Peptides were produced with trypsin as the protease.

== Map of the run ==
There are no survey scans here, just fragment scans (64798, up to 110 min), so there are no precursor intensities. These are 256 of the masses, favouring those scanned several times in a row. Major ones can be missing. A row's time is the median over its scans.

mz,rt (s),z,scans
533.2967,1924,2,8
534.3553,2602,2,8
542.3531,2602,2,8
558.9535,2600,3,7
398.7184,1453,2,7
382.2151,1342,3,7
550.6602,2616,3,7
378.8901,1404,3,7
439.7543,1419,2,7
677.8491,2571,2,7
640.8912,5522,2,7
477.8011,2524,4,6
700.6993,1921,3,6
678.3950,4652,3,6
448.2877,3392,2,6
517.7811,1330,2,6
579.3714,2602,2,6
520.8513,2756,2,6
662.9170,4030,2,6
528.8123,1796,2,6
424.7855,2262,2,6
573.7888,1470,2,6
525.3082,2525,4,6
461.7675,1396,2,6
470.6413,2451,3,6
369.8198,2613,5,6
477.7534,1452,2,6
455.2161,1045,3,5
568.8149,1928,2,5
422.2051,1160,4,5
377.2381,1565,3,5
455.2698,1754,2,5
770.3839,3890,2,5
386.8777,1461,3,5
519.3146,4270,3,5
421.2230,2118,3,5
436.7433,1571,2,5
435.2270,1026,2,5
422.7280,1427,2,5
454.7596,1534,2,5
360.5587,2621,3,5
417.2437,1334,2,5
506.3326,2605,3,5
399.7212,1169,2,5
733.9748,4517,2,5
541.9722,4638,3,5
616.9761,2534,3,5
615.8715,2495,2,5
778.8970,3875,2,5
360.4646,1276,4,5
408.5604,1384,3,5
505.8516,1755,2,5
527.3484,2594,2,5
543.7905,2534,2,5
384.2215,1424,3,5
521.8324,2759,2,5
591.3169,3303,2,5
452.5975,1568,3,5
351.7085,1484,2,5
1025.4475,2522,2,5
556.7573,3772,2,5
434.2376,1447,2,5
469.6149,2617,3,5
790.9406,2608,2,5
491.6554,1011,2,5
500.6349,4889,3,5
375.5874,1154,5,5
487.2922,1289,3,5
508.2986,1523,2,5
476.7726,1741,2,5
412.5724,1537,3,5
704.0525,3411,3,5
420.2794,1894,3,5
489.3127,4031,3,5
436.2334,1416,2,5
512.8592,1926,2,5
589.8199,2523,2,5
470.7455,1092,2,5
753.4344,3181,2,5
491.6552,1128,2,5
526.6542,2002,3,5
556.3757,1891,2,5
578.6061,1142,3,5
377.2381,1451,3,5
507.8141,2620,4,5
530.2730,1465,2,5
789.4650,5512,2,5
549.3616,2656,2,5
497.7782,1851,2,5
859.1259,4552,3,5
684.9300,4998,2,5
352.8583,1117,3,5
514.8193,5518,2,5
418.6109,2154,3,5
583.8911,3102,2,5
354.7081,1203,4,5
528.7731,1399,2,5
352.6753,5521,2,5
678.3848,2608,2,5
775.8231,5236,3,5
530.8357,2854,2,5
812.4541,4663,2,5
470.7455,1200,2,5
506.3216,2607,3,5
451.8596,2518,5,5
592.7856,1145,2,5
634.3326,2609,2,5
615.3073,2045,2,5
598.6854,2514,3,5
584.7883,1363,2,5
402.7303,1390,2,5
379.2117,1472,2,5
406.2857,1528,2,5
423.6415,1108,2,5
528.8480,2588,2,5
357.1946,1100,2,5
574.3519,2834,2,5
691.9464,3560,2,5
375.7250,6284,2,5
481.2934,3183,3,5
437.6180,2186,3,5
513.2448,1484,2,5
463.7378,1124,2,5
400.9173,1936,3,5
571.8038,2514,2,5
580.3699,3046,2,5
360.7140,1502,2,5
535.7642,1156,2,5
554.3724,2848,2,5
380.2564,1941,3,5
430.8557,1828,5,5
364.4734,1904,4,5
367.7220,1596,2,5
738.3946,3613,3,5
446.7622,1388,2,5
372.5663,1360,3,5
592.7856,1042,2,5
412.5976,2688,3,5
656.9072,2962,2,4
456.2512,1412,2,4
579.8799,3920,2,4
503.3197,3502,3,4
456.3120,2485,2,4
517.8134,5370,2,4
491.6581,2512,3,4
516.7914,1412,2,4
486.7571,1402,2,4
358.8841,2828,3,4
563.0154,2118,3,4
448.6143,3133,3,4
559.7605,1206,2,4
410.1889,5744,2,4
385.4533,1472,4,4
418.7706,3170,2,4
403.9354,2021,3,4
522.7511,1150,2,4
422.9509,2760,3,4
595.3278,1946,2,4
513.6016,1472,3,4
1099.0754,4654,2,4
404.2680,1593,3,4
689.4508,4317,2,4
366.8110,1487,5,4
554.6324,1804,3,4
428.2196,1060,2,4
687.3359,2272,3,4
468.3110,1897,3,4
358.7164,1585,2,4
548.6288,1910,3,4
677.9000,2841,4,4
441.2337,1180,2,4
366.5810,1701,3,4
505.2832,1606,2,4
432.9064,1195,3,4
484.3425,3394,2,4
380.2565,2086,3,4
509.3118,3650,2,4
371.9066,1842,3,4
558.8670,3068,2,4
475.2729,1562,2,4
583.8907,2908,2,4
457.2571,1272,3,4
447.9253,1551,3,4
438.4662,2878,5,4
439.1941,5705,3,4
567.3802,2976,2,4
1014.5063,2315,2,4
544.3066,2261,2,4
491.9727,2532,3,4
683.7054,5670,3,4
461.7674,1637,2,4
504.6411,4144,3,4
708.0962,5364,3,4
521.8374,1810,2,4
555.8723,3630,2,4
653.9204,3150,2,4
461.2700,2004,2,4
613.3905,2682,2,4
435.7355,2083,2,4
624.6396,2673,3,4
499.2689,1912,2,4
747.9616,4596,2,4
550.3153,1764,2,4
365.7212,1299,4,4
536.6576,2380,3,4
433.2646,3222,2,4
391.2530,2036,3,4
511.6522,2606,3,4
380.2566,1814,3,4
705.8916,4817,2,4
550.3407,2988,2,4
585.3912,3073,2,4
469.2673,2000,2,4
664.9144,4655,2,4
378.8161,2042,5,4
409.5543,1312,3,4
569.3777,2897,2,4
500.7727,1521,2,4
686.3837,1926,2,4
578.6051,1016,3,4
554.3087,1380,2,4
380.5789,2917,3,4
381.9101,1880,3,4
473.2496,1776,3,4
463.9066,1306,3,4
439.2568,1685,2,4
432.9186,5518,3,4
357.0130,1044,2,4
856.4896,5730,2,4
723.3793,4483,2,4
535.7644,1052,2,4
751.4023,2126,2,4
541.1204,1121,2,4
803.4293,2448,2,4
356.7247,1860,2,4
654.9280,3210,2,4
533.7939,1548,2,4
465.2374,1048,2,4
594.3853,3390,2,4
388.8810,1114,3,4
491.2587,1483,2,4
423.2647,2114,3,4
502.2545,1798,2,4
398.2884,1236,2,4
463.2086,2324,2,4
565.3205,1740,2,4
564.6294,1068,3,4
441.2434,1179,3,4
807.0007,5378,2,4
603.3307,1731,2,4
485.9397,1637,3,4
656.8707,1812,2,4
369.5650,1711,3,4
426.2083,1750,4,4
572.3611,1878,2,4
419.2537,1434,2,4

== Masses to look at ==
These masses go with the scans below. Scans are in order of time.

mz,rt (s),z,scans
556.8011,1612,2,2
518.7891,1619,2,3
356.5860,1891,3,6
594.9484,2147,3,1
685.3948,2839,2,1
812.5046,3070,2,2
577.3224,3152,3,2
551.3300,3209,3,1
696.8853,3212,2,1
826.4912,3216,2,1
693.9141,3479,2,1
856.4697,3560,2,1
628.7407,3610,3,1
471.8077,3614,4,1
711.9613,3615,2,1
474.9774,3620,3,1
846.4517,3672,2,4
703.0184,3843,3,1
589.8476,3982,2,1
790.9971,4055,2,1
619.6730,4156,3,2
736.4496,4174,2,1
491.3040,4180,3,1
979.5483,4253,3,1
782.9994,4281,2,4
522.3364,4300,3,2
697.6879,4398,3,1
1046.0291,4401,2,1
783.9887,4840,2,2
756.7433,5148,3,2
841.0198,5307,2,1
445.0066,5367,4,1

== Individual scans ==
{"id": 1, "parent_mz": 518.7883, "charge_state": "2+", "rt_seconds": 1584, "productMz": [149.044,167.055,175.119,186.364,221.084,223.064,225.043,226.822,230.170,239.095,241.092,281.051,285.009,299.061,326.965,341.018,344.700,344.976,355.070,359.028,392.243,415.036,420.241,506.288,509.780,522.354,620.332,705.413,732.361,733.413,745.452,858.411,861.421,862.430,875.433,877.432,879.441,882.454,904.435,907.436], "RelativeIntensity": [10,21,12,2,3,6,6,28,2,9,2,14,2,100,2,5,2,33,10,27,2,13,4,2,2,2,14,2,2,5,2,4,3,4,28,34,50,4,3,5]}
Annotation: 175.119 = y1 +R, 392.243 = b1 +[TMTpro]-S, 506.288 = b3 +GG, 620.332 = b4 +N, 733.413 = b5 +L, 509.780 = p-H2O 2+
Sequence: [TMTpro]-SGGNLER
ID confidence: 90%

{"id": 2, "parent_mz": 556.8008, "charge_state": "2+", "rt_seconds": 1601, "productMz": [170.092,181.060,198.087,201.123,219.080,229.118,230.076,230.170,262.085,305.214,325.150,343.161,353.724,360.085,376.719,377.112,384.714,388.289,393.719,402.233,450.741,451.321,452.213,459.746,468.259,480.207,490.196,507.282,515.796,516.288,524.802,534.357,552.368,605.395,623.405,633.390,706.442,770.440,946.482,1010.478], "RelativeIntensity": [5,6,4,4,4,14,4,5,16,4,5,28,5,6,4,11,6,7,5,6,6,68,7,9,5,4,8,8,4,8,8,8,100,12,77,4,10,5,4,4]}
Annotation: 451.321 = y1 +K[TMTpro], 552.368 = y2 +T, 623.405 = y3 +A, 770.440 = y4 +M[Oxidation], 229.118 = b2 +LD, 343.161 = b3 +N, 490.196 = b4 +M[Oxidation], 534.357 = y2-H2O, 605.395 = y3-H2O, 706.442 = y4-CH4SO, 376.719 = y4-H2O 2+, 325.150 = b3-H2O, 201.123 = a2, 524.802 = p-CH4SO 2+, 219.080 = internal M[Oxidation]A, 230.076 = internal DN, 262.085 = internal NM[Oxidation], 377.112 = internal DNM[Oxidation], 305.214 = intact tag
Sequence: LDNM[Oxidation]ATK[TMTpro]
ID confidence: 99%

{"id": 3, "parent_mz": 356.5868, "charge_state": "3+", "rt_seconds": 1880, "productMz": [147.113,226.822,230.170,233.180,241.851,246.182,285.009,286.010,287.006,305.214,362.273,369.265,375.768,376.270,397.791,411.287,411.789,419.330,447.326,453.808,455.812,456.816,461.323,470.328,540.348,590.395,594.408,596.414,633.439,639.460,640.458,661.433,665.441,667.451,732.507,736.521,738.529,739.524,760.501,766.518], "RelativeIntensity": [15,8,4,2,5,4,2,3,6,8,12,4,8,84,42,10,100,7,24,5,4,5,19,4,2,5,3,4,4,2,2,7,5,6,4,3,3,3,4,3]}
Annotation: nothing assigned
Sequence: none found

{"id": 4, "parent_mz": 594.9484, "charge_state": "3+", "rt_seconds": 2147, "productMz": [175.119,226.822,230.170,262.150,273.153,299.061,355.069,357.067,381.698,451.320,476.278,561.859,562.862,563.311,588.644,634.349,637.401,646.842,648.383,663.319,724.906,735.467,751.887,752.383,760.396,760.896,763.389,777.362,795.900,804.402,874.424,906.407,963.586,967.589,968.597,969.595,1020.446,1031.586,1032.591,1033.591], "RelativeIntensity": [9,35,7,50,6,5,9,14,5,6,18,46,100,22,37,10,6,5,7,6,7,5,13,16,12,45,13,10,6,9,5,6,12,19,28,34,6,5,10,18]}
Annotation: 175.119 = y1 +R, 663.319 = y5, 777.362 = y6 +N, 906.407 = y7 +E, 1020.446 = y8 +N, 476.278 = b2 +[TMTpro]-GN, 563.311 = b3 +S, 634.349 = b4 +A, 763.389 = b5 +E
Sequence: [TMTpro]-GNSAENENNSWTR
ID confidence: 90%

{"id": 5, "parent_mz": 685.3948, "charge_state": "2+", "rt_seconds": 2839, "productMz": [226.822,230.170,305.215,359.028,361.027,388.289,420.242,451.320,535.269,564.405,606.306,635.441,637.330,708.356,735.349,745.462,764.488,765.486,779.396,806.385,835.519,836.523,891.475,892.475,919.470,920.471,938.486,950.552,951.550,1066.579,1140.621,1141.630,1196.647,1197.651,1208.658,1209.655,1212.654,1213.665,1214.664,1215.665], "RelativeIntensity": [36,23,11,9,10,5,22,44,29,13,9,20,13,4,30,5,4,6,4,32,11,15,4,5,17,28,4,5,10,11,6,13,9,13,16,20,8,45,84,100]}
Annotation: 451.320 = y1 +K[TMTpro], 564.405 = y2 +L, 635.441 = y3 +A, 764.488 = y4 +E, 835.519 = y5 +A, 950.552 = y6 +D, 420.242 = b1 +[TMTpro]-D, 535.269 = b2 +D, 606.306 = b3 +A, 735.349 = b4 +E, 806.385 = b5 +A, 919.470 = b6 +L, 891.475 = a6, 305.215 = intact tag
Sequence: [TMTpro]-DDAEALK[TMTpro]
ID confidence: 99%

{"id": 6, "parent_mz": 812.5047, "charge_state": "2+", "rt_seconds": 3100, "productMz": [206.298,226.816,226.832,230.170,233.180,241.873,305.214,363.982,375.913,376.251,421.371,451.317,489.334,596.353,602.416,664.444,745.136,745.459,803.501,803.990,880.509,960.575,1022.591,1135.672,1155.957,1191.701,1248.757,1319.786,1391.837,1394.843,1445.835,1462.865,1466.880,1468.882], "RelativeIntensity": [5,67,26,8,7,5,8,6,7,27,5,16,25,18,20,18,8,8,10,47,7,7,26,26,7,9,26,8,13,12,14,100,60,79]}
Annotation: 451.317 = y1 +K[TMTpro], 664.444 = y3 +GR, 880.509 = y5 +SE, 1022.591 = y7 +AA, 1135.672 = y8 +I, 1248.757 = y9 +L, 376.251 = b1 +[TMTpro]-A, 489.334 = b2 +L, 602.416 = b3 +I, 960.575 = b7, 803.501 = p-H2O 2+, 803.990 = p-NH3 2+, 305.214 = intact tag
Sequence: [TMTpro]-ALIAASEGRK[TMTpro]
ID confidence: 99%

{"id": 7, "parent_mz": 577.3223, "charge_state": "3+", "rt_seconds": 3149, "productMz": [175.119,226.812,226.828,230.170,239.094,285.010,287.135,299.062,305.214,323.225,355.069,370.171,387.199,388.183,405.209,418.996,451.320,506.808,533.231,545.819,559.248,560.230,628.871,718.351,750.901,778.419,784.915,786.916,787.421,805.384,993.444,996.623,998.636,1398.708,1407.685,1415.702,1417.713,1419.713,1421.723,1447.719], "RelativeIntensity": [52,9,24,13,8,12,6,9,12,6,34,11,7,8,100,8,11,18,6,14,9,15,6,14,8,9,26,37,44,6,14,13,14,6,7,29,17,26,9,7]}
Annotation: 175.119 = y1 +R, 387.199 = y3 +PD, 718.351 = y6 +PFS, 805.384 = y7 +S, 993.444 = y9 +GM, 506.808 = b4 2+, 628.871 = b6 2+ +PF, 778.419 = b9 2+ +SPD, 370.171 = y3-NH3, 305.214 = intact tag
Sequence: [TMTpro]-K[TMTpro]GMSPFSPDR
ID confidence: 99%

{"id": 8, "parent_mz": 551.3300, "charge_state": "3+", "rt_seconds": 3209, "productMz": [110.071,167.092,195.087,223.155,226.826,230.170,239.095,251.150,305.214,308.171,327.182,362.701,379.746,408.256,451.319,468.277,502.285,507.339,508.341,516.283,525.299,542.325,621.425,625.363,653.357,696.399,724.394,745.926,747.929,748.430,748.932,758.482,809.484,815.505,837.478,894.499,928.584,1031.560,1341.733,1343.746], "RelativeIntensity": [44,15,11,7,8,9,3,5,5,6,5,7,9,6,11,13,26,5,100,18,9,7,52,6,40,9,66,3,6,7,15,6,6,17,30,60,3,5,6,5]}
Annotation: 451.319 = y1 +K[TMTpro], 508.341 = y2 +G, 621.425 = y3 +I, 758.482 = y4 +H, 379.746 = y4 2+, 815.505 = y5 +G, 408.256 = y5 2+, 928.584 = y6 +I, 468.277 = b1 +[TMTpro]-Y, 525.299 = b2 +G, 653.357 = b3 +Q, 724.394 = b4 +A, 837.478 = b5 +I, 894.499 = b6 +G, 1031.560 = b7 +H, 516.283 = b7 2+, 625.363 = a3, 696.399 = a4, 809.484 = a5, 167.092 = internal GH-CO, 195.087 = internal GH, 223.155 = internal HI-CO, 251.150 = internal HI, 308.171 = internal IGH, 110.071 = imm H, 305.214 = intact tag
Sequence: [TMTpro]-YGQAIGHIGK[TMTpro]
ID confidence: 99%

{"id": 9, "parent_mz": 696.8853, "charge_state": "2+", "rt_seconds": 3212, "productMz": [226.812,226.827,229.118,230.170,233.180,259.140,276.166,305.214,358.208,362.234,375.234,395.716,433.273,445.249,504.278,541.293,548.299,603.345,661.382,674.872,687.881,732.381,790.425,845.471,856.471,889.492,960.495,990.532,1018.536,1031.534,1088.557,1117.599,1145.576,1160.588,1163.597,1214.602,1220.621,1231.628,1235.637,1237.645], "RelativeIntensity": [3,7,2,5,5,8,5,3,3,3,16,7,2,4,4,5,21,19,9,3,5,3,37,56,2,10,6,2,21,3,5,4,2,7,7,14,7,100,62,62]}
Annotation: 276.166 = y2 +TR, 375.234 = y3 +V, 504.278 = y4 +E, 603.345 = y5 +V, 732.381 = y6 +E, 845.471 = y7 +L, 960.495 = y8 +D, 1031.534 = y9 +A, 362.234 = b1 +[TMTpro]-G, 433.273 = b2 +A, 548.299 = b3 +D, 661.382 = b4 +L, 790.425 = b5 +E, 889.492 = b6 +V, 1018.536 = b7 +E, 1117.599 = b8 +V, 259.140 = y2-NH3, 358.208 = y3-NH3, 687.881 = p-H2O 2+, 229.118 = internal DL, 305.214 = intact tag
Sequence: [TMTpro]-GADLEVEVTR
ID confidence: 99%

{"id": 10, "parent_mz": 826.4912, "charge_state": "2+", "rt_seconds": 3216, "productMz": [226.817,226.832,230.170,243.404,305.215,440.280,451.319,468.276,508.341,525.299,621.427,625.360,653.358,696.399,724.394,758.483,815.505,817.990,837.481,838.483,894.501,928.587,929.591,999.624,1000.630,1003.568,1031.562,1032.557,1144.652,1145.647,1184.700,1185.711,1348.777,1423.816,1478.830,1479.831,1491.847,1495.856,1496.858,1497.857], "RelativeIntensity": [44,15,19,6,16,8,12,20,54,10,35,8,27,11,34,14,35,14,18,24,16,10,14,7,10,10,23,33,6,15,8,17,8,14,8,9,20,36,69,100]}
The same neutral mass as scan 8, in a different charge state and at about the same time. The peaks in common include scan 8's b6, b7, y1, y2, y3, y4, y5 and y6.
Annotation: 451.319 = y1 +K[TMTpro], 508.341 = y2 +G, 621.427 = y3 +I, 758.483 = y4 +H, 815.505 = y5 +G, 928.587 = y6 +I, 999.624 = y7 +A, 1184.700 = y9 +GQ, 468.276 = b1 +[TMTpro]-Y, 525.299 = b2 +G, 653.358 = b3 +Q, 724.394 = b4 +A, 837.481 = b5 +I, 894.501 = b6 +G, 1031.562 = b7 +H, 1144.652 = b8 +I, 440.280 = a1, 625.360 = a3, 696.399 = a4, 1003.568 = a7, 305.215 = intact tag
Sequence: [TMTpro]-YGQAIGHIGK[TMTpro]
ID confidence: 99%

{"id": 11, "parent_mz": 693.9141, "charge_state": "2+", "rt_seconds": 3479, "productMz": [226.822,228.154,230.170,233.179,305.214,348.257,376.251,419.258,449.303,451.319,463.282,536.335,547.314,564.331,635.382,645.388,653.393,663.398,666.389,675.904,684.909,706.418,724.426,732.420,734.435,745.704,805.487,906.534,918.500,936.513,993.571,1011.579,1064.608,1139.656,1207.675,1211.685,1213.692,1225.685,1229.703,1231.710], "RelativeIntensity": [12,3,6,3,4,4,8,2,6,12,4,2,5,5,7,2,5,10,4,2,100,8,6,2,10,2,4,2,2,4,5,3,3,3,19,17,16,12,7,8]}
Annotation: 451.319 = y1 +K[TMTpro], 653.393 = y3 +MA, 724.426 = y4 +A, 1011.579 = y6 +MR, 376.251 = b1 +[TMTpro]-A, 663.398 = b3 +MR, 734.435 = b4 +A, 936.513 = b6 +MA, 645.388 = b3-H2O, 918.500 = b6-H2O, 348.257 = a1, 684.909 = p-H2O 2+, 305.214 = intact tag
Sequence: [TMTpro]-AMRAMAK[TMTpro]
ID confidence: 25%
Could also be: something unlisted - 75%

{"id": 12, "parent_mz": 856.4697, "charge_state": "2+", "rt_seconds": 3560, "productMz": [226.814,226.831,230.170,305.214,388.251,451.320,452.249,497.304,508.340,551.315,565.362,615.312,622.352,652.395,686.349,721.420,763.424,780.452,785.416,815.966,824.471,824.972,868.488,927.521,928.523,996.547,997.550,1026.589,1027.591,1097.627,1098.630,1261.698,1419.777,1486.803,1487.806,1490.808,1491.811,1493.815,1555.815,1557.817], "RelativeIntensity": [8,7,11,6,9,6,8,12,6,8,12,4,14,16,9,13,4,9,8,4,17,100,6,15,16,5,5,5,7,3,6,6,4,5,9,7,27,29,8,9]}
Annotation: 451.320 = y1 +K[TMTpro], 508.340 = y2 +G, 565.362 = y3 +G, 652.395 = y4 +S, 780.452 = y5 +Q, 927.521 = y6 +F, 1026.589 = y7 +V, 1097.627 = y8 +A, 452.249 = b1 +[TMTpro]-M[Oxidation], 615.312 = b2 +Y, 686.349 = b3 +A, 785.416 = b4 +V, 763.424 = y5-NH3, 551.315 = b2-CH4SO, 622.352 = b3-CH4SO, 721.420 = b4-CH4SO, 868.488 = b5-CH4SO, 996.547 = b6-CH4SO, 824.471 = p-CH4SO 2+, 305.214 = intact tag, 928.523 = y6 isotope, 997.550 = b6-CH4SO isotope, 1027.591 = y7 isotope
Sequence: [TMTpro]-M[Oxidation]YAVFQSGGK[TMTpro]
ID confidence: 99%

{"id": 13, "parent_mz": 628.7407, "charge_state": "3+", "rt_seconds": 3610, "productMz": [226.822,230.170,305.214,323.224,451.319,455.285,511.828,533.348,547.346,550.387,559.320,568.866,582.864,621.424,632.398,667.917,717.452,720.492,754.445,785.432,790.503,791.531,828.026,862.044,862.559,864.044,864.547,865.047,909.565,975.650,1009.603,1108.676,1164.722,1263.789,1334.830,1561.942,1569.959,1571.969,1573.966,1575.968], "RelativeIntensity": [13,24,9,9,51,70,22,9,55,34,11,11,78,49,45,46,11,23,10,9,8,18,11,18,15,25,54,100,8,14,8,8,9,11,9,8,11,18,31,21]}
Annotation: 451.319 = y1 +K[TMTpro], 550.387 = y2 +V, 621.424 = y3 +A, 720.492 = y4 +V, 791.531 = y5 +A, 862.559 = y6 +A, 975.650 = y7 +L, 909.565 = b3 +[TMTpro]-K[TMTpro]GD, 455.285 = b3 2+, 511.828 = b4 2+ +L, 547.346 = b5 2+ +A, 1164.722 = b6 +A, 582.864 = b6 2+, 1263.789 = b7 +V, 632.398 = b7 2+, 1334.830 = b8 +A, 667.917 = b8 2+, 717.452 = b9 2+ +V, 305.214 = intact tag
Sequence: [TMTpro]-K[TMTpro]GDLAAVAVK[TMTpro]
ID confidence: 99%

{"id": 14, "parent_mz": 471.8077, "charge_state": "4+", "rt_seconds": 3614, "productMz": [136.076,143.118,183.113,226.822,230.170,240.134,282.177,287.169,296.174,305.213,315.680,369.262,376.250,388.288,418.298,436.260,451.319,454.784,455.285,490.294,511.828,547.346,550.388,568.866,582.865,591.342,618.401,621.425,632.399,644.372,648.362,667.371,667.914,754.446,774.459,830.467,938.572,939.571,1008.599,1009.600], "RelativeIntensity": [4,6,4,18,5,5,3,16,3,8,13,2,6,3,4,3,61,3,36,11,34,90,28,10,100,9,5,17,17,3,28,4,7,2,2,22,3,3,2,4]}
Same neutral mass as scan 13, at another charge and at about the same time. Recurring here: that scan's b4 2+, b5 2+, b6 2+, b7 2+, b8 2+, y1, y2 and y3.
Annotation: 451.319 = y1 +K[TMTpro], 550.388 = y2 +V, 621.425 = y3 +A, 369.262 = b1 2+ +[TMTpro]-K[TMTpro], 455.285 = b3 2+ +GD, 511.828 = b4 2+ +L, 547.346 = b5 2+ +A, 582.865 = b6 2+ +A, 632.399 = b7 2+ +V, 667.914 = b8 2+ +A, 305.213 = intact tag
Sequence: [TMTpro]-K[TMTpro]GDLAAVAVK[TMTpro]
ID confidence: 99%

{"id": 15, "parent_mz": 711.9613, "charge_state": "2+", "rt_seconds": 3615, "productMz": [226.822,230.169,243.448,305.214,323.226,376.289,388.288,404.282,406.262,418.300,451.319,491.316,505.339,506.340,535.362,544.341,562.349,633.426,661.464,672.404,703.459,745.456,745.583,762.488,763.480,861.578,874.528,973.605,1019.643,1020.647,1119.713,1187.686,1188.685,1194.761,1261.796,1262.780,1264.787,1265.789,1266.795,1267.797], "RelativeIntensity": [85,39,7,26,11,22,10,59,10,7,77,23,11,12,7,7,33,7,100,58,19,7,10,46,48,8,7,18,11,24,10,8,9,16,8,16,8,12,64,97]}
Annotation: 451.319 = y1 +K[TMTpro], 661.464 = y3 +PI, 861.578 = y5 +VT, 1019.643 = y7 +SA, 404.282 = b1 +[TMTpro]-V, 491.316 = b2 +S, 562.349 = b3 +A, 544.341 = b3-H2O, 376.289 = a1, 703.459 = p-NH3 2+, 305.214 = intact tag
Sequence: [TMTpro]-VSAVTPIK[TMTpro]
ID confidence: 90%

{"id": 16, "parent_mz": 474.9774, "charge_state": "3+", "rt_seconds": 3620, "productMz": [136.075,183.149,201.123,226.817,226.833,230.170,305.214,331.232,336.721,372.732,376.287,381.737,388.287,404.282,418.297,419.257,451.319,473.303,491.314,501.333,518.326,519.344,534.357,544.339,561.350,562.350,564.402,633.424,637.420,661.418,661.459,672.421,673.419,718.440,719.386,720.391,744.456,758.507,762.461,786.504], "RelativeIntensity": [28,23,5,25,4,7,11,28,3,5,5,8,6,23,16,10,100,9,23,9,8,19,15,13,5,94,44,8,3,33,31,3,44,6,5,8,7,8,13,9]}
Same neutral mass as scan 15, in a different charge state and at about the same time. Shared peaks include scan 15's b1, b2, b3, y1 and y3.
Annotation: 451.319 = y1 +K[TMTpro], 564.402 = y2 +I, 661.459 = y3 +P, 331.232 = y3 2+, 404.282 = b1 +[TMTpro]-V, 491.314 = b2 +S, 562.350 = b3 +A, 661.418 = b4 +V, 762.461 = b5 +T, 473.303 = b2-H2O, 544.339 = b3-H2O, 744.456 = b5-H2O, 376.287 = a1, 534.357 = a3, 633.424 = a4, 201.123 = internal VT, 305.214 = intact tag
Sequence: [TMTpro]-VSAVTPIK[TMTpro]
ID confidence: 99%

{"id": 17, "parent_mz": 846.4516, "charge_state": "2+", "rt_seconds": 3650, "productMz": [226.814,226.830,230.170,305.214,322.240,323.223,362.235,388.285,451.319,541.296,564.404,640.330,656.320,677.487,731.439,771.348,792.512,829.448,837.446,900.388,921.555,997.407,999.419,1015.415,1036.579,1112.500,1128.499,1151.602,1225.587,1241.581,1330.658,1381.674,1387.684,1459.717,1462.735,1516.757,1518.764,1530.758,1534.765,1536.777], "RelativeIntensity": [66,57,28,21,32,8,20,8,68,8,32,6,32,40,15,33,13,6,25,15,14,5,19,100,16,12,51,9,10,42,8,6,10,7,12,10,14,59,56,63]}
Annotation: nothing assigned
Sequence: unidentified

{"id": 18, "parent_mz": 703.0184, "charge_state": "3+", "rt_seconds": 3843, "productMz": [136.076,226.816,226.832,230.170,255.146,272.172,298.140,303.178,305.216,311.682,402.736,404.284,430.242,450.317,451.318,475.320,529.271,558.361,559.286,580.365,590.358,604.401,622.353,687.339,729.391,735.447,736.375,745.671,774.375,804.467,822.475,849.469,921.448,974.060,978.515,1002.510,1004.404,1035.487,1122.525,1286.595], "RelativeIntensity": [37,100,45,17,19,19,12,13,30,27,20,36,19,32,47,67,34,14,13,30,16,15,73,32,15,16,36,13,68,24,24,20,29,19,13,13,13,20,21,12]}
Annotation: 272.172 = y2 +PR, 430.242 = y4 +GT, 559.286 = y5 +E, 687.339 = y7 +GA, 774.375 = y8 +S, 921.448 = y9 +F, 1035.487 = y10 +N, 1122.525 = y11 +S, 404.284 = b1 +[TMTpro]-V, 475.320 = b2 +A, 622.353 = b3 +M[Oxidation], 735.447 = b4 +L, 822.475 = b5 +S, 255.146 = y2-NH3, 558.361 = b3-CH4SO, 804.467 = b5-H2O, 136.076 = imm Y, 305.216 = intact tag
Sequence: [TMTpro]-VAM[Oxidation]LSYSNFSGAEGTPR
ID confidence: 99%

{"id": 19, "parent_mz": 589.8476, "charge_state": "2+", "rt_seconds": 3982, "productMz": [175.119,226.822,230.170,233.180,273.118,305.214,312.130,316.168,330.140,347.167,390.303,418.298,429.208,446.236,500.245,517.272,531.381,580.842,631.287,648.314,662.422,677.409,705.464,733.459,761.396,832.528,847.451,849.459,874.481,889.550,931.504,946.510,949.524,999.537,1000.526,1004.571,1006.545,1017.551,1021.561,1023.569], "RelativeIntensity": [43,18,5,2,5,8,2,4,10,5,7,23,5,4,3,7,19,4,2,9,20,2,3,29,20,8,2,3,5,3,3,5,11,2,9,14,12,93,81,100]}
Annotation: 175.119 = y1 +R, 347.167 = y3 +GD, 446.236 = y4 +V, 517.272 = y5 +A, 648.314 = y6 +M, 761.396 = y7 +I, 418.298 = b1 +[TMTpro]-L, 531.381 = b2 +I, 662.422 = b3 +M, 733.459 = b4 +A, 832.528 = b5 +V, 889.550 = b6 +G, 1004.571 = b7 +D, 273.118 = y2-NH3, 330.140 = y3-NH3, 429.208 = y4-NH3, 500.245 = y5-NH3, 631.287 = y6-NH3, 390.303 = a1, 705.464 = a4, 580.842 = p-H2O 2+, 316.168 = internal IMA, 305.214 = intact tag
Sequence: [TMTpro]-LIMAVGDR
ID confidence: 99%

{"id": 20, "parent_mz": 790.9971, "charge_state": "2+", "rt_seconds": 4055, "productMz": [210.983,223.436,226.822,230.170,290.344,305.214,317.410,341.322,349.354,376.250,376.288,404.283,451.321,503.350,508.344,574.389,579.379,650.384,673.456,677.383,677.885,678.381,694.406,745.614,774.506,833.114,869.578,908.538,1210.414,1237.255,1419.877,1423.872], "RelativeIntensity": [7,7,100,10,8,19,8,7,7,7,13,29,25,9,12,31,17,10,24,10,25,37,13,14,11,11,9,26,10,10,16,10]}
Annotation: 451.321 = y1 +K[TMTpro], 508.344 = y2 +G, 579.379 = y3 +A, 694.406 = y4 +D, 908.538 = y6 +TI, 404.283 = b1 +[TMTpro]-V, 503.350 = b2 +V, 574.389 = b3 +A, 673.456 = b4 +V, 774.506 = b5 +T, 677.383 = y4-NH3, 869.578 = b6-H2O, 376.288 = a1, 305.214 = intact tag
Sequence: [TMTpro]-VVAVTIDAGK[TMTpro]
ID confidence: 99%

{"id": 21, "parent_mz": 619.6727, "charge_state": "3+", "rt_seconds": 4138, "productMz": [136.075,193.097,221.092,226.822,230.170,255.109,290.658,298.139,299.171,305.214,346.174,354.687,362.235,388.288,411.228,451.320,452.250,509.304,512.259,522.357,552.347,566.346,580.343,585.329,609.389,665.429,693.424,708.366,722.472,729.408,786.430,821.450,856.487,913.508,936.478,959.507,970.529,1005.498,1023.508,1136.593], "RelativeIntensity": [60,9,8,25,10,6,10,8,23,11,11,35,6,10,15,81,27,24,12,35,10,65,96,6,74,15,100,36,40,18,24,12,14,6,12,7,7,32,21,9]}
Annotation: 451.320 = y1 +K[TMTpro], 566.346 = y2 +D, 729.408 = y3 +Y, 786.430 = y4 +G, 362.235 = b1 +[TMTpro]-G, 509.304 = b2 +F, 580.343 = b3 +A, 693.424 = b4 +I, 856.487 = b5 +Y, 913.508 = b6 +G, 970.529 = b7 +G, 552.347 = a3, 665.429 = a4, 193.097 = internal YG-CO, 221.092 = internal YG, 136.075 = imm Y, 305.214 = intact tag
Sequence: [TMTpro]-GFAIYGGTGYDK[TMTpro]
ID confidence: 99%
Likely co-fragmented peptide: [TMTpro]-M[Oxidation]QQLDSIISAK[TMTpro]/3 at m/z 620.02, with 522.357 = y2, 609.389 = y3, 708.366 = b3, 722.472 = y4, 821.450 = b4, 936.478 = b5, 1023.508 = b6, 1136.593 = b7

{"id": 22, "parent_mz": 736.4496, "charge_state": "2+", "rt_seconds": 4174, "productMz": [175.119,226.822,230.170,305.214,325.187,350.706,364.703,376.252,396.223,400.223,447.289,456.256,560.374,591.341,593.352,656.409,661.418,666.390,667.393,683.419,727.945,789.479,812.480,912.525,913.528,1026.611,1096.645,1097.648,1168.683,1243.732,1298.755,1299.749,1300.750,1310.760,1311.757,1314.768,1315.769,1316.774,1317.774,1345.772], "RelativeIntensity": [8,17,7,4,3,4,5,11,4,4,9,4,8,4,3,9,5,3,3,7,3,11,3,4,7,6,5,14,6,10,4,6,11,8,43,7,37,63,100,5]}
Annotation: 175.119 = y1 +R, 683.419 = y6, 912.525 = y8 +TQ, 1096.645 = y10 +AL, 376.252 = b1 +[TMTpro]-A, 447.289 = b2 +A, 560.374 = b3 +L, 661.418 = b4 +T, 789.479 = b5 +Q, 456.256 = y4-NH3, 666.390 = y6-NH3, 305.214 = intact tag
Sequence: [TMTpro]-AALTQPLNALR
ID confidence: 99%

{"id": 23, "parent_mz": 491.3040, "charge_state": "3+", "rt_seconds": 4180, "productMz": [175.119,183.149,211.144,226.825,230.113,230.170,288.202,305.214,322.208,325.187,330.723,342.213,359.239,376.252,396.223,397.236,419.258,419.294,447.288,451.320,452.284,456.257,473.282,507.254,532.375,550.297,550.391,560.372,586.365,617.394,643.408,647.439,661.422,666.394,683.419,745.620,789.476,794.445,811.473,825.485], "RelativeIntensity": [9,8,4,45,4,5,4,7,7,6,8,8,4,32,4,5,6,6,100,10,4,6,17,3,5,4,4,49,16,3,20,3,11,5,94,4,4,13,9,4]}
The same neutral mass as scan 22, in a different charge state and at about the same time. Recurring here: that scan's b1, b2, b3, b4, b5, y1 and y6.
Annotation: 175.119 = y1 +R, 288.202 = y2 +L, 359.239 = y3 +A, 473.282 = y4 +N, 586.365 = y5 +L, 683.419 = y6 +P, 342.213 = y6 2+, 811.473 = y7 +Q, 376.252 = b1 +[TMTpro]-A, 447.288 = b2 +A, 560.372 = b3 +L, 661.422 = b4 +T, 789.476 = b5 +Q, 456.257 = y4-NH3, 666.394 = y6-NH3, 794.445 = y7-NH3, 643.408 = b4-H2O, 419.294 = a2, 532.375 = a3, 183.149 = internal PL-CO, 211.144 = internal PL, 230.113 = internal TQ, 325.187 = internal PLN, 396.223 = internal PLNA, 305.214 = intact tag
Sequence: [TMTpro]-AALTQPLNALR
ID confidence: 99%

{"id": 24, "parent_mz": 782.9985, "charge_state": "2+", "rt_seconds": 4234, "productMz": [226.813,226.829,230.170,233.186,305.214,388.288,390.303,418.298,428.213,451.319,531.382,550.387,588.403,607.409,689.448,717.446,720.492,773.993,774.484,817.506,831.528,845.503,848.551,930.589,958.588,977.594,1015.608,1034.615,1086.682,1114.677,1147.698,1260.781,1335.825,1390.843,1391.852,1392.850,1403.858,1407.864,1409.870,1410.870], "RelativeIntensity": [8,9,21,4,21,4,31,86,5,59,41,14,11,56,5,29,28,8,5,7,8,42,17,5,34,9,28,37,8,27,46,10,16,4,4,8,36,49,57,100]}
Annotation: 451.319 = y1 +K[TMTpro], 550.387 = y2 +V, 607.409 = y3 +G, 720.492 = y4 +L, 848.551 = y5 +Q, 977.594 = y6 +E, 1034.615 = y7 +G, 1147.698 = y8 +I, 418.298 = b1 +[TMTpro]-I, 531.382 = b2 +I, 588.403 = b3 +G, 717.446 = b4 +E, 845.503 = b5 +Q, 958.588 = b6 +L, 1015.608 = b7 +G, 1114.677 = b8 +V, 831.528 = y5-NH3, 390.303 = a1, 689.448 = a4, 817.506 = a5, 930.589 = a6, 1086.682 = a8, 773.993 = p-H2O 2+, 774.484 = p-NH3 2+, 428.213 = internal IGEQ, 305.214 = intact tag
Sequence: [TMTpro]-IIGEQLGVK[TMTpro]
ID confidence: 99%

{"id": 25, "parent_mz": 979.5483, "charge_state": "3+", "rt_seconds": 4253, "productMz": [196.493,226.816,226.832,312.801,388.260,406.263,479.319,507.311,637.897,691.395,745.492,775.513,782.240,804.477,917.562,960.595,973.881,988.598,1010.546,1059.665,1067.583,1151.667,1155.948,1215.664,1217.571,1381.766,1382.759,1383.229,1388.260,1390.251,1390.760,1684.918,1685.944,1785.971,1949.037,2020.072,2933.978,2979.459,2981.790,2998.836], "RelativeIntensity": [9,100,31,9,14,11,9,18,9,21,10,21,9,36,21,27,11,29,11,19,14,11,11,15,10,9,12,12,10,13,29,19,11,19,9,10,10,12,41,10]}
Annotation: 775.513 = y4, 388.260 = y4 2+, 960.595 = y6 +GQ, 1059.665 = y7 +V, 1684.918 = y13, 1785.971 = y14 +T, 1949.037 = y15 +Y, 2020.072 = y16 +A, 1010.546 = y16 2+, 1215.664 = y20 2+, 406.263 = b1 +[TMTpro]-T, 507.311 = b2 +T, 691.395 = b4 +PS, 804.477 = b5 +I, 917.562 = b6 +I, 988.598 = b7 +A, 1151.667 = b8 +Y, 1381.766 = b21 2+, 479.319 = a2, 973.881 = p-NH3 3+
Sequence: [TMTpro]-TTPSIIAYTQD[Dehydrated]GETLVGQPAK[TMTpro]R
ID confidence: 35%
Could also be: [TMTpro]-TTPSIIAYTQDGET[Dehydrated]LVGQPAK[TMTpro]R - 25%; [TMTpro]-TTPSIIAYTQDGE[Dehydrated]TLVGQPAK[TMTpro]R - 15%; [TMTpro]-TTPSIIAYT[Dehydrated]QDGETLVGQPAK[TMTpro]R - 10%; something unlisted - 15%

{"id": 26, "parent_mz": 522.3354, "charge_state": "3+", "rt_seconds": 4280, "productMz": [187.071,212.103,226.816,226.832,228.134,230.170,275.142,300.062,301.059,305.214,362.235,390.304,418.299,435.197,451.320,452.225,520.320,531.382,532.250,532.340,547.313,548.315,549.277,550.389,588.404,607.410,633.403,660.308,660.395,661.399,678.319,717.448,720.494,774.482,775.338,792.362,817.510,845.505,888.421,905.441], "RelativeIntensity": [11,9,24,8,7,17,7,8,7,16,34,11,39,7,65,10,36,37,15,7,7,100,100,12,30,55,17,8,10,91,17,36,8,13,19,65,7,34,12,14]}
Same neutral mass as scan 24, at another charge. The peaks in common include that scan's b2, b3, b4, b5, y1, y2, y3 and y4.
Annotation: 451.320 = y1 +K[TMTpro], 550.389 = y2 +V, 607.410 = y3 +G, 720.494 = y4 +L, 418.299 = b1 +[TMTpro]-I, 531.382 = b2 +I, 588.404 = b3 +G, 717.448 = b4 +E, 845.505 = b5 +Q, 390.304 = a1, 817.510 = a5, 305.214 = intact tag
Sequence: [TMTpro]-IIGEQLGVK[TMTpro]
ID confidence: 99%
Likely co-fragmented peptide: [TMTpro]-GWLLNEPNYR/3 at m/z 522.62, with 452.225 = y3, 548.315 = b2, 549.277 = y4, 661.399 = b3, 678.319 = y5, 774.482 = b4, 792.362 = y6

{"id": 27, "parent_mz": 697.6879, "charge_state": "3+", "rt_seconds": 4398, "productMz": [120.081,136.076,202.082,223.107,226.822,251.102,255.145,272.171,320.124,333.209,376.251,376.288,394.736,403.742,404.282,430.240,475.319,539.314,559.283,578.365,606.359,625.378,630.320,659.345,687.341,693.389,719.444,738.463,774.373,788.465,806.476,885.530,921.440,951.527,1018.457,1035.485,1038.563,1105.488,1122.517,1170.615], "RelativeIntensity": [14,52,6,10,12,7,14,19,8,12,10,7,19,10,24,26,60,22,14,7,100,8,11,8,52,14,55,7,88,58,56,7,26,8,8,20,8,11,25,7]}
Relative to scan 18, this peptide measures about 15.99 Da lighter. Shared peaks include that scan's y2, y4, y5, y7, y8, y9, y10 and y11. Shifted by that mass: that scan's b3 to 606.359, b4 to 719.444, b5 to 806.476.
Annotation: 272.171 = y2 +PR, 430.240 = y4 +GT, 559.283 = y5 +E, 630.320 = y6 +A, 687.341 = y7 +G, 774.373 = y8 +S, 921.440 = y9 +F, 1035.485 = y10 +N, 1122.517 = y11 +S, 404.282 = b1 +[TMTpro]-V, 475.319 = b2 +A, 606.359 = b3 +M, 719.444 = b4 +L, 806.476 = b5 +S, 1170.615 = b8 +YSN, 255.145 = y2-NH3, 1018.457 = y10-NH3, 1105.488 = y11-NH3, 788.465 = b5-H2O, 951.527 = b6-H2O, 1038.563 = b7-H2O, 376.288 = a1, 578.365 = a3, 202.082 = internal SN, 223.107 = internal SY-CO, 251.102 = internal SY, 120.081 = imm F, 136.076 = imm Y
Sequence: [TMTpro]-VAMLSYSNFSGAEGTPR
ID confidence: 99%

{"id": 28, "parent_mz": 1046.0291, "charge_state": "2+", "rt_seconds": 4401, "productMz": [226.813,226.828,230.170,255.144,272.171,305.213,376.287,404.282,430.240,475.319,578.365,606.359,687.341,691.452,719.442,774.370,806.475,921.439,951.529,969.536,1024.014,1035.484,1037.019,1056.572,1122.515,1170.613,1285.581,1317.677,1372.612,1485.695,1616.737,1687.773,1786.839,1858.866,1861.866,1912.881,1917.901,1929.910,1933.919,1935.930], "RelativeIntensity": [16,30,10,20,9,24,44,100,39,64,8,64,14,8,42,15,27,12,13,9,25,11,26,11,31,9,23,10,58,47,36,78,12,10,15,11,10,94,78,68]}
The same neutral mass as scan 27, in a different charge state and at about the same time. Shared peaks include that scan's b8, y2, y4, y7, y8, y9, y10 and y11.
Annotation: 272.171 = y2 +PR, 430.240 = y4 +GT, 687.341 = y7 +GAE, 774.370 = y8 +S, 921.439 = y9 +F, 1035.484 = y10 +N, 1122.515 = y11 +S, 1285.581 = y12 +Y, 1372.612 = y13 +S, 1485.695 = y14 +L, 1616.737 = y15 +M, 1687.773 = y16 +A, 404.282 = b1 +[TMTpro]-V, 475.319 = b2 +A, 606.359 = b3 +M, 719.442 = b4 +L, 806.475 = b5 +S, 969.536 = b6 +Y, 1056.572 = b7 +S, 1170.613 = b8 +N, 1317.677 = b9 +F, 255.144 = y2-NH3, 951.529 = b6-H2O, 376.287 = a1, 578.365 = a3, 691.452 = a4, 1037.019 = p-H2O 2+, 305.213 = intact tag
Sequence: [TMTpro]-VAMLSYSNFSGAEGTPR
ID confidence: 99%

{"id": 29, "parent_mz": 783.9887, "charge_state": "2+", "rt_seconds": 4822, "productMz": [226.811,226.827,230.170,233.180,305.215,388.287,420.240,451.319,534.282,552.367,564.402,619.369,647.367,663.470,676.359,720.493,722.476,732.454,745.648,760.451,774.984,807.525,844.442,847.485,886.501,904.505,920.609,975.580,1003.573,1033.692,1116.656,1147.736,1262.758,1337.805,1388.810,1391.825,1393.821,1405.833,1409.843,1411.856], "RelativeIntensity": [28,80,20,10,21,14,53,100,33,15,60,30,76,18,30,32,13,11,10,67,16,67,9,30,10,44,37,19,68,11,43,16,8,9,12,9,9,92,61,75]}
Annotation: 451.319 = y1 +K[TMTpro], 564.402 = y2 +L, 663.470 = y3 +V, 720.493 = y4 +G, 807.525 = y5 +S, 920.609 = y6 +L, 1033.692 = y7 +L, 1147.736 = y8 +N, 420.240 = b1 +[TMTpro]-D, 534.282 = b2 +N, 647.367 = b3 +L, 760.451 = b4 +L, 847.485 = b5 +S, 904.505 = b6 +G, 1003.573 = b7 +V, 1116.656 = b8 +L, 886.501 = b6-H2O, 619.369 = a3, 732.454 = a4, 975.580 = a7, 774.984 = p-H2O 2+, 305.215 = intact tag
Sequence: [TMTpro]-DNLLSGVLK[TMTpro]
ID confidence: 99%

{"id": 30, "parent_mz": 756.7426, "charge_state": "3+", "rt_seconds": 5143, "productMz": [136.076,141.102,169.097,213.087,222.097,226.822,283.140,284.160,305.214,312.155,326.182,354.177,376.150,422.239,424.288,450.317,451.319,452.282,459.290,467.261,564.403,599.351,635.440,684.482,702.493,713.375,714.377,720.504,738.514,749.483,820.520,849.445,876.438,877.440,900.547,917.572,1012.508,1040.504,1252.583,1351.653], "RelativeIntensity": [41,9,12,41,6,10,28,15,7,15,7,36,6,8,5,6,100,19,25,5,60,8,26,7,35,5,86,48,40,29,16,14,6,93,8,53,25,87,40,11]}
Annotation: 451.319 = y1 +K[TMTpro], 564.403 = y2 +I, 635.440 = y3 +A, 749.483 = y4 +N, 820.520 = y5 +A, 917.572 = y6 +P, 459.290 = y6 2+, 452.282 = b1 +[TMTpro]-F, 599.351 = b2 +F, 714.377 = b3 +D, 877.440 = b4 +Y, 1040.504 = b5 +Y, 1252.583 = b7 +PD, 1351.653 = b8 +V, 900.547 = y6-NH3, 424.288 = a1, 849.445 = a4, 1012.508 = a5, 141.102 = internal PA-CO, 169.097 = internal PA, 213.087 = internal PD, 283.140 = internal PAN, 312.155 = internal PDV, 354.177 = internal PANA, 376.150 = internal YPD, 467.261 = internal PANAI, 136.076 = imm Y, 305.214 = intact tag
Sequence: [TMTpro]-FFDYYPDVPANAIK[TMTpro]
ID confidence: 99%

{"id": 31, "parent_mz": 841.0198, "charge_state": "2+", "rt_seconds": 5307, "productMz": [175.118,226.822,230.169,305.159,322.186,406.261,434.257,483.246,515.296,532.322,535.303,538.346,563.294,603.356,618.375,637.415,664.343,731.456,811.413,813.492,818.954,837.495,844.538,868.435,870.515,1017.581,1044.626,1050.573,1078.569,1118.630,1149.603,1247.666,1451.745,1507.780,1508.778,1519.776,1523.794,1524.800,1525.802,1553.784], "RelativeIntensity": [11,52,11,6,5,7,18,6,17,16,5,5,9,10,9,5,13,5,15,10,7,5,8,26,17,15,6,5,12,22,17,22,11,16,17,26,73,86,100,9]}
Annotation: 538.346 = y2 +SK[TMTpro], 637.415 = y3 +V, 837.495 = y5 +AE, 618.375 = b3 +[TMTpro]-ALE, 731.456 = b4 +L, 844.538 = b5 +L, 1044.626 = b7 +AE
Sequence: [TMTpro]-ALELLAEVSK[TMTpro]
ID confidence: 90%
Likely co-fragmented peptide: [TMTpro]-EETFGPLAPLFR/2 at m/z 840.97, with 175.118 = y1, 322.186 = y2, 532.322 = y4, 563.294 = b2, 603.356 = y5, 664.343 = b3, 811.413 = b4, 813.492 = y7, 868.435 = b5, 870.515 = y8, 1017.581 = y9, 1078.569 = b7, 1118.630 = y10, 1149.603 = b8, 1247.666 = y11

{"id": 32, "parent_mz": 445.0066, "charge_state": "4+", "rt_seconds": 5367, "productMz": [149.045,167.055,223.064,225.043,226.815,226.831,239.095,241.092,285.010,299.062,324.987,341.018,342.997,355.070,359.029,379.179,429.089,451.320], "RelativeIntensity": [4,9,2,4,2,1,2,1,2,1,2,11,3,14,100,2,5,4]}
Annotation: 451.320 = y1 +K[TMTpro]
Sequence: [TMTpro]-TVFESMDLVK[TMTpro]
ID confidence: 60%
Could also be: something unlisted - 40%

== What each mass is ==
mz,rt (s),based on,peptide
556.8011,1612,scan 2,LDNM[Oxidation]ATK[TMTpro]
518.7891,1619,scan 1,[TMTpro]-SGGNLER
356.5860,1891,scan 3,unlabelled
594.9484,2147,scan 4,[TMTpro]-GNSAENENNSWTR
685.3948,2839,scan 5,[TMTpro]-DDAEALK[TMTpro]
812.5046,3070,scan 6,[TMTpro]-ALIAASEGRK[TMTpro]
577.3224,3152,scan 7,[TMTpro]-K[TMTpro]GMSPFSPDR
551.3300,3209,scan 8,[TMTpro]-YGQAIGHIGK[TMTpro]
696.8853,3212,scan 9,[TMTpro]-GADLEVEVTR
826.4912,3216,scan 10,[TMTpro]-YGQAIGHIGK[TMTpro]
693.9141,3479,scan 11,[TMTpro]-AMRAMAK[TMTpro] (only a guess)
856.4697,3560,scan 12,[TMTpro]-M[Oxidation]YAVFQSGGK[TMTpro]
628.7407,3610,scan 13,[TMTpro]-K[TMTpro]GDLAAVAVK[TMTpro]
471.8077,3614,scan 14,[TMTpro]-K[TMTpro]GDLAAVAVK[TMTpro]
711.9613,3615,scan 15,[TMTpro]-VSAVTPIK[TMTpro]
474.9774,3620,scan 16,[TMTpro]-VSAVTPIK[TMTpro]
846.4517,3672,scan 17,unlabelled
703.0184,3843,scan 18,[TMTpro]-VAM[Oxidation]LSYSNFSGAEGTPR
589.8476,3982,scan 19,[TMTpro]-LIMAVGDR
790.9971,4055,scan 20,[TMTpro]-VVAVTIDAGK[TMTpro]
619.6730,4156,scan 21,[TMTpro]-GFAIYGGTGYDK[TMTpro]
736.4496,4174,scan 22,[TMTpro]-AALTQPLNALR
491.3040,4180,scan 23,[TMTpro]-AALTQPLNALR
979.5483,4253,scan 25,[TMTpro]-TTPSIIAYTQD[Dehydrated]GETLVGQPAK[TMTpro]R (site uncertain)
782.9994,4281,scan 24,[TMTpro]-IIGEQLGVK[TMTpro]
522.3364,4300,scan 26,[TMTpro]-IIGEQLGVK[TMTpro]
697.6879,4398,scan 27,[TMTpro]-VAMLSYSNFSGAEGTPR
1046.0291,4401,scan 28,[TMTpro]-VAMLSYSNFSGAEGTPR
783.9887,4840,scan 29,[TMTpro]-DNLLSGVLK[TMTpro]
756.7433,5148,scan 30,[TMTpro]-FFDYYPDVPANAIK[TMTpro]
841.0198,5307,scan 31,[TMTpro]-ALELLAEVSK[TMTpro]
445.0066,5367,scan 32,[TMTpro]-TVFESMDLVK[TMTpro] (uncertain)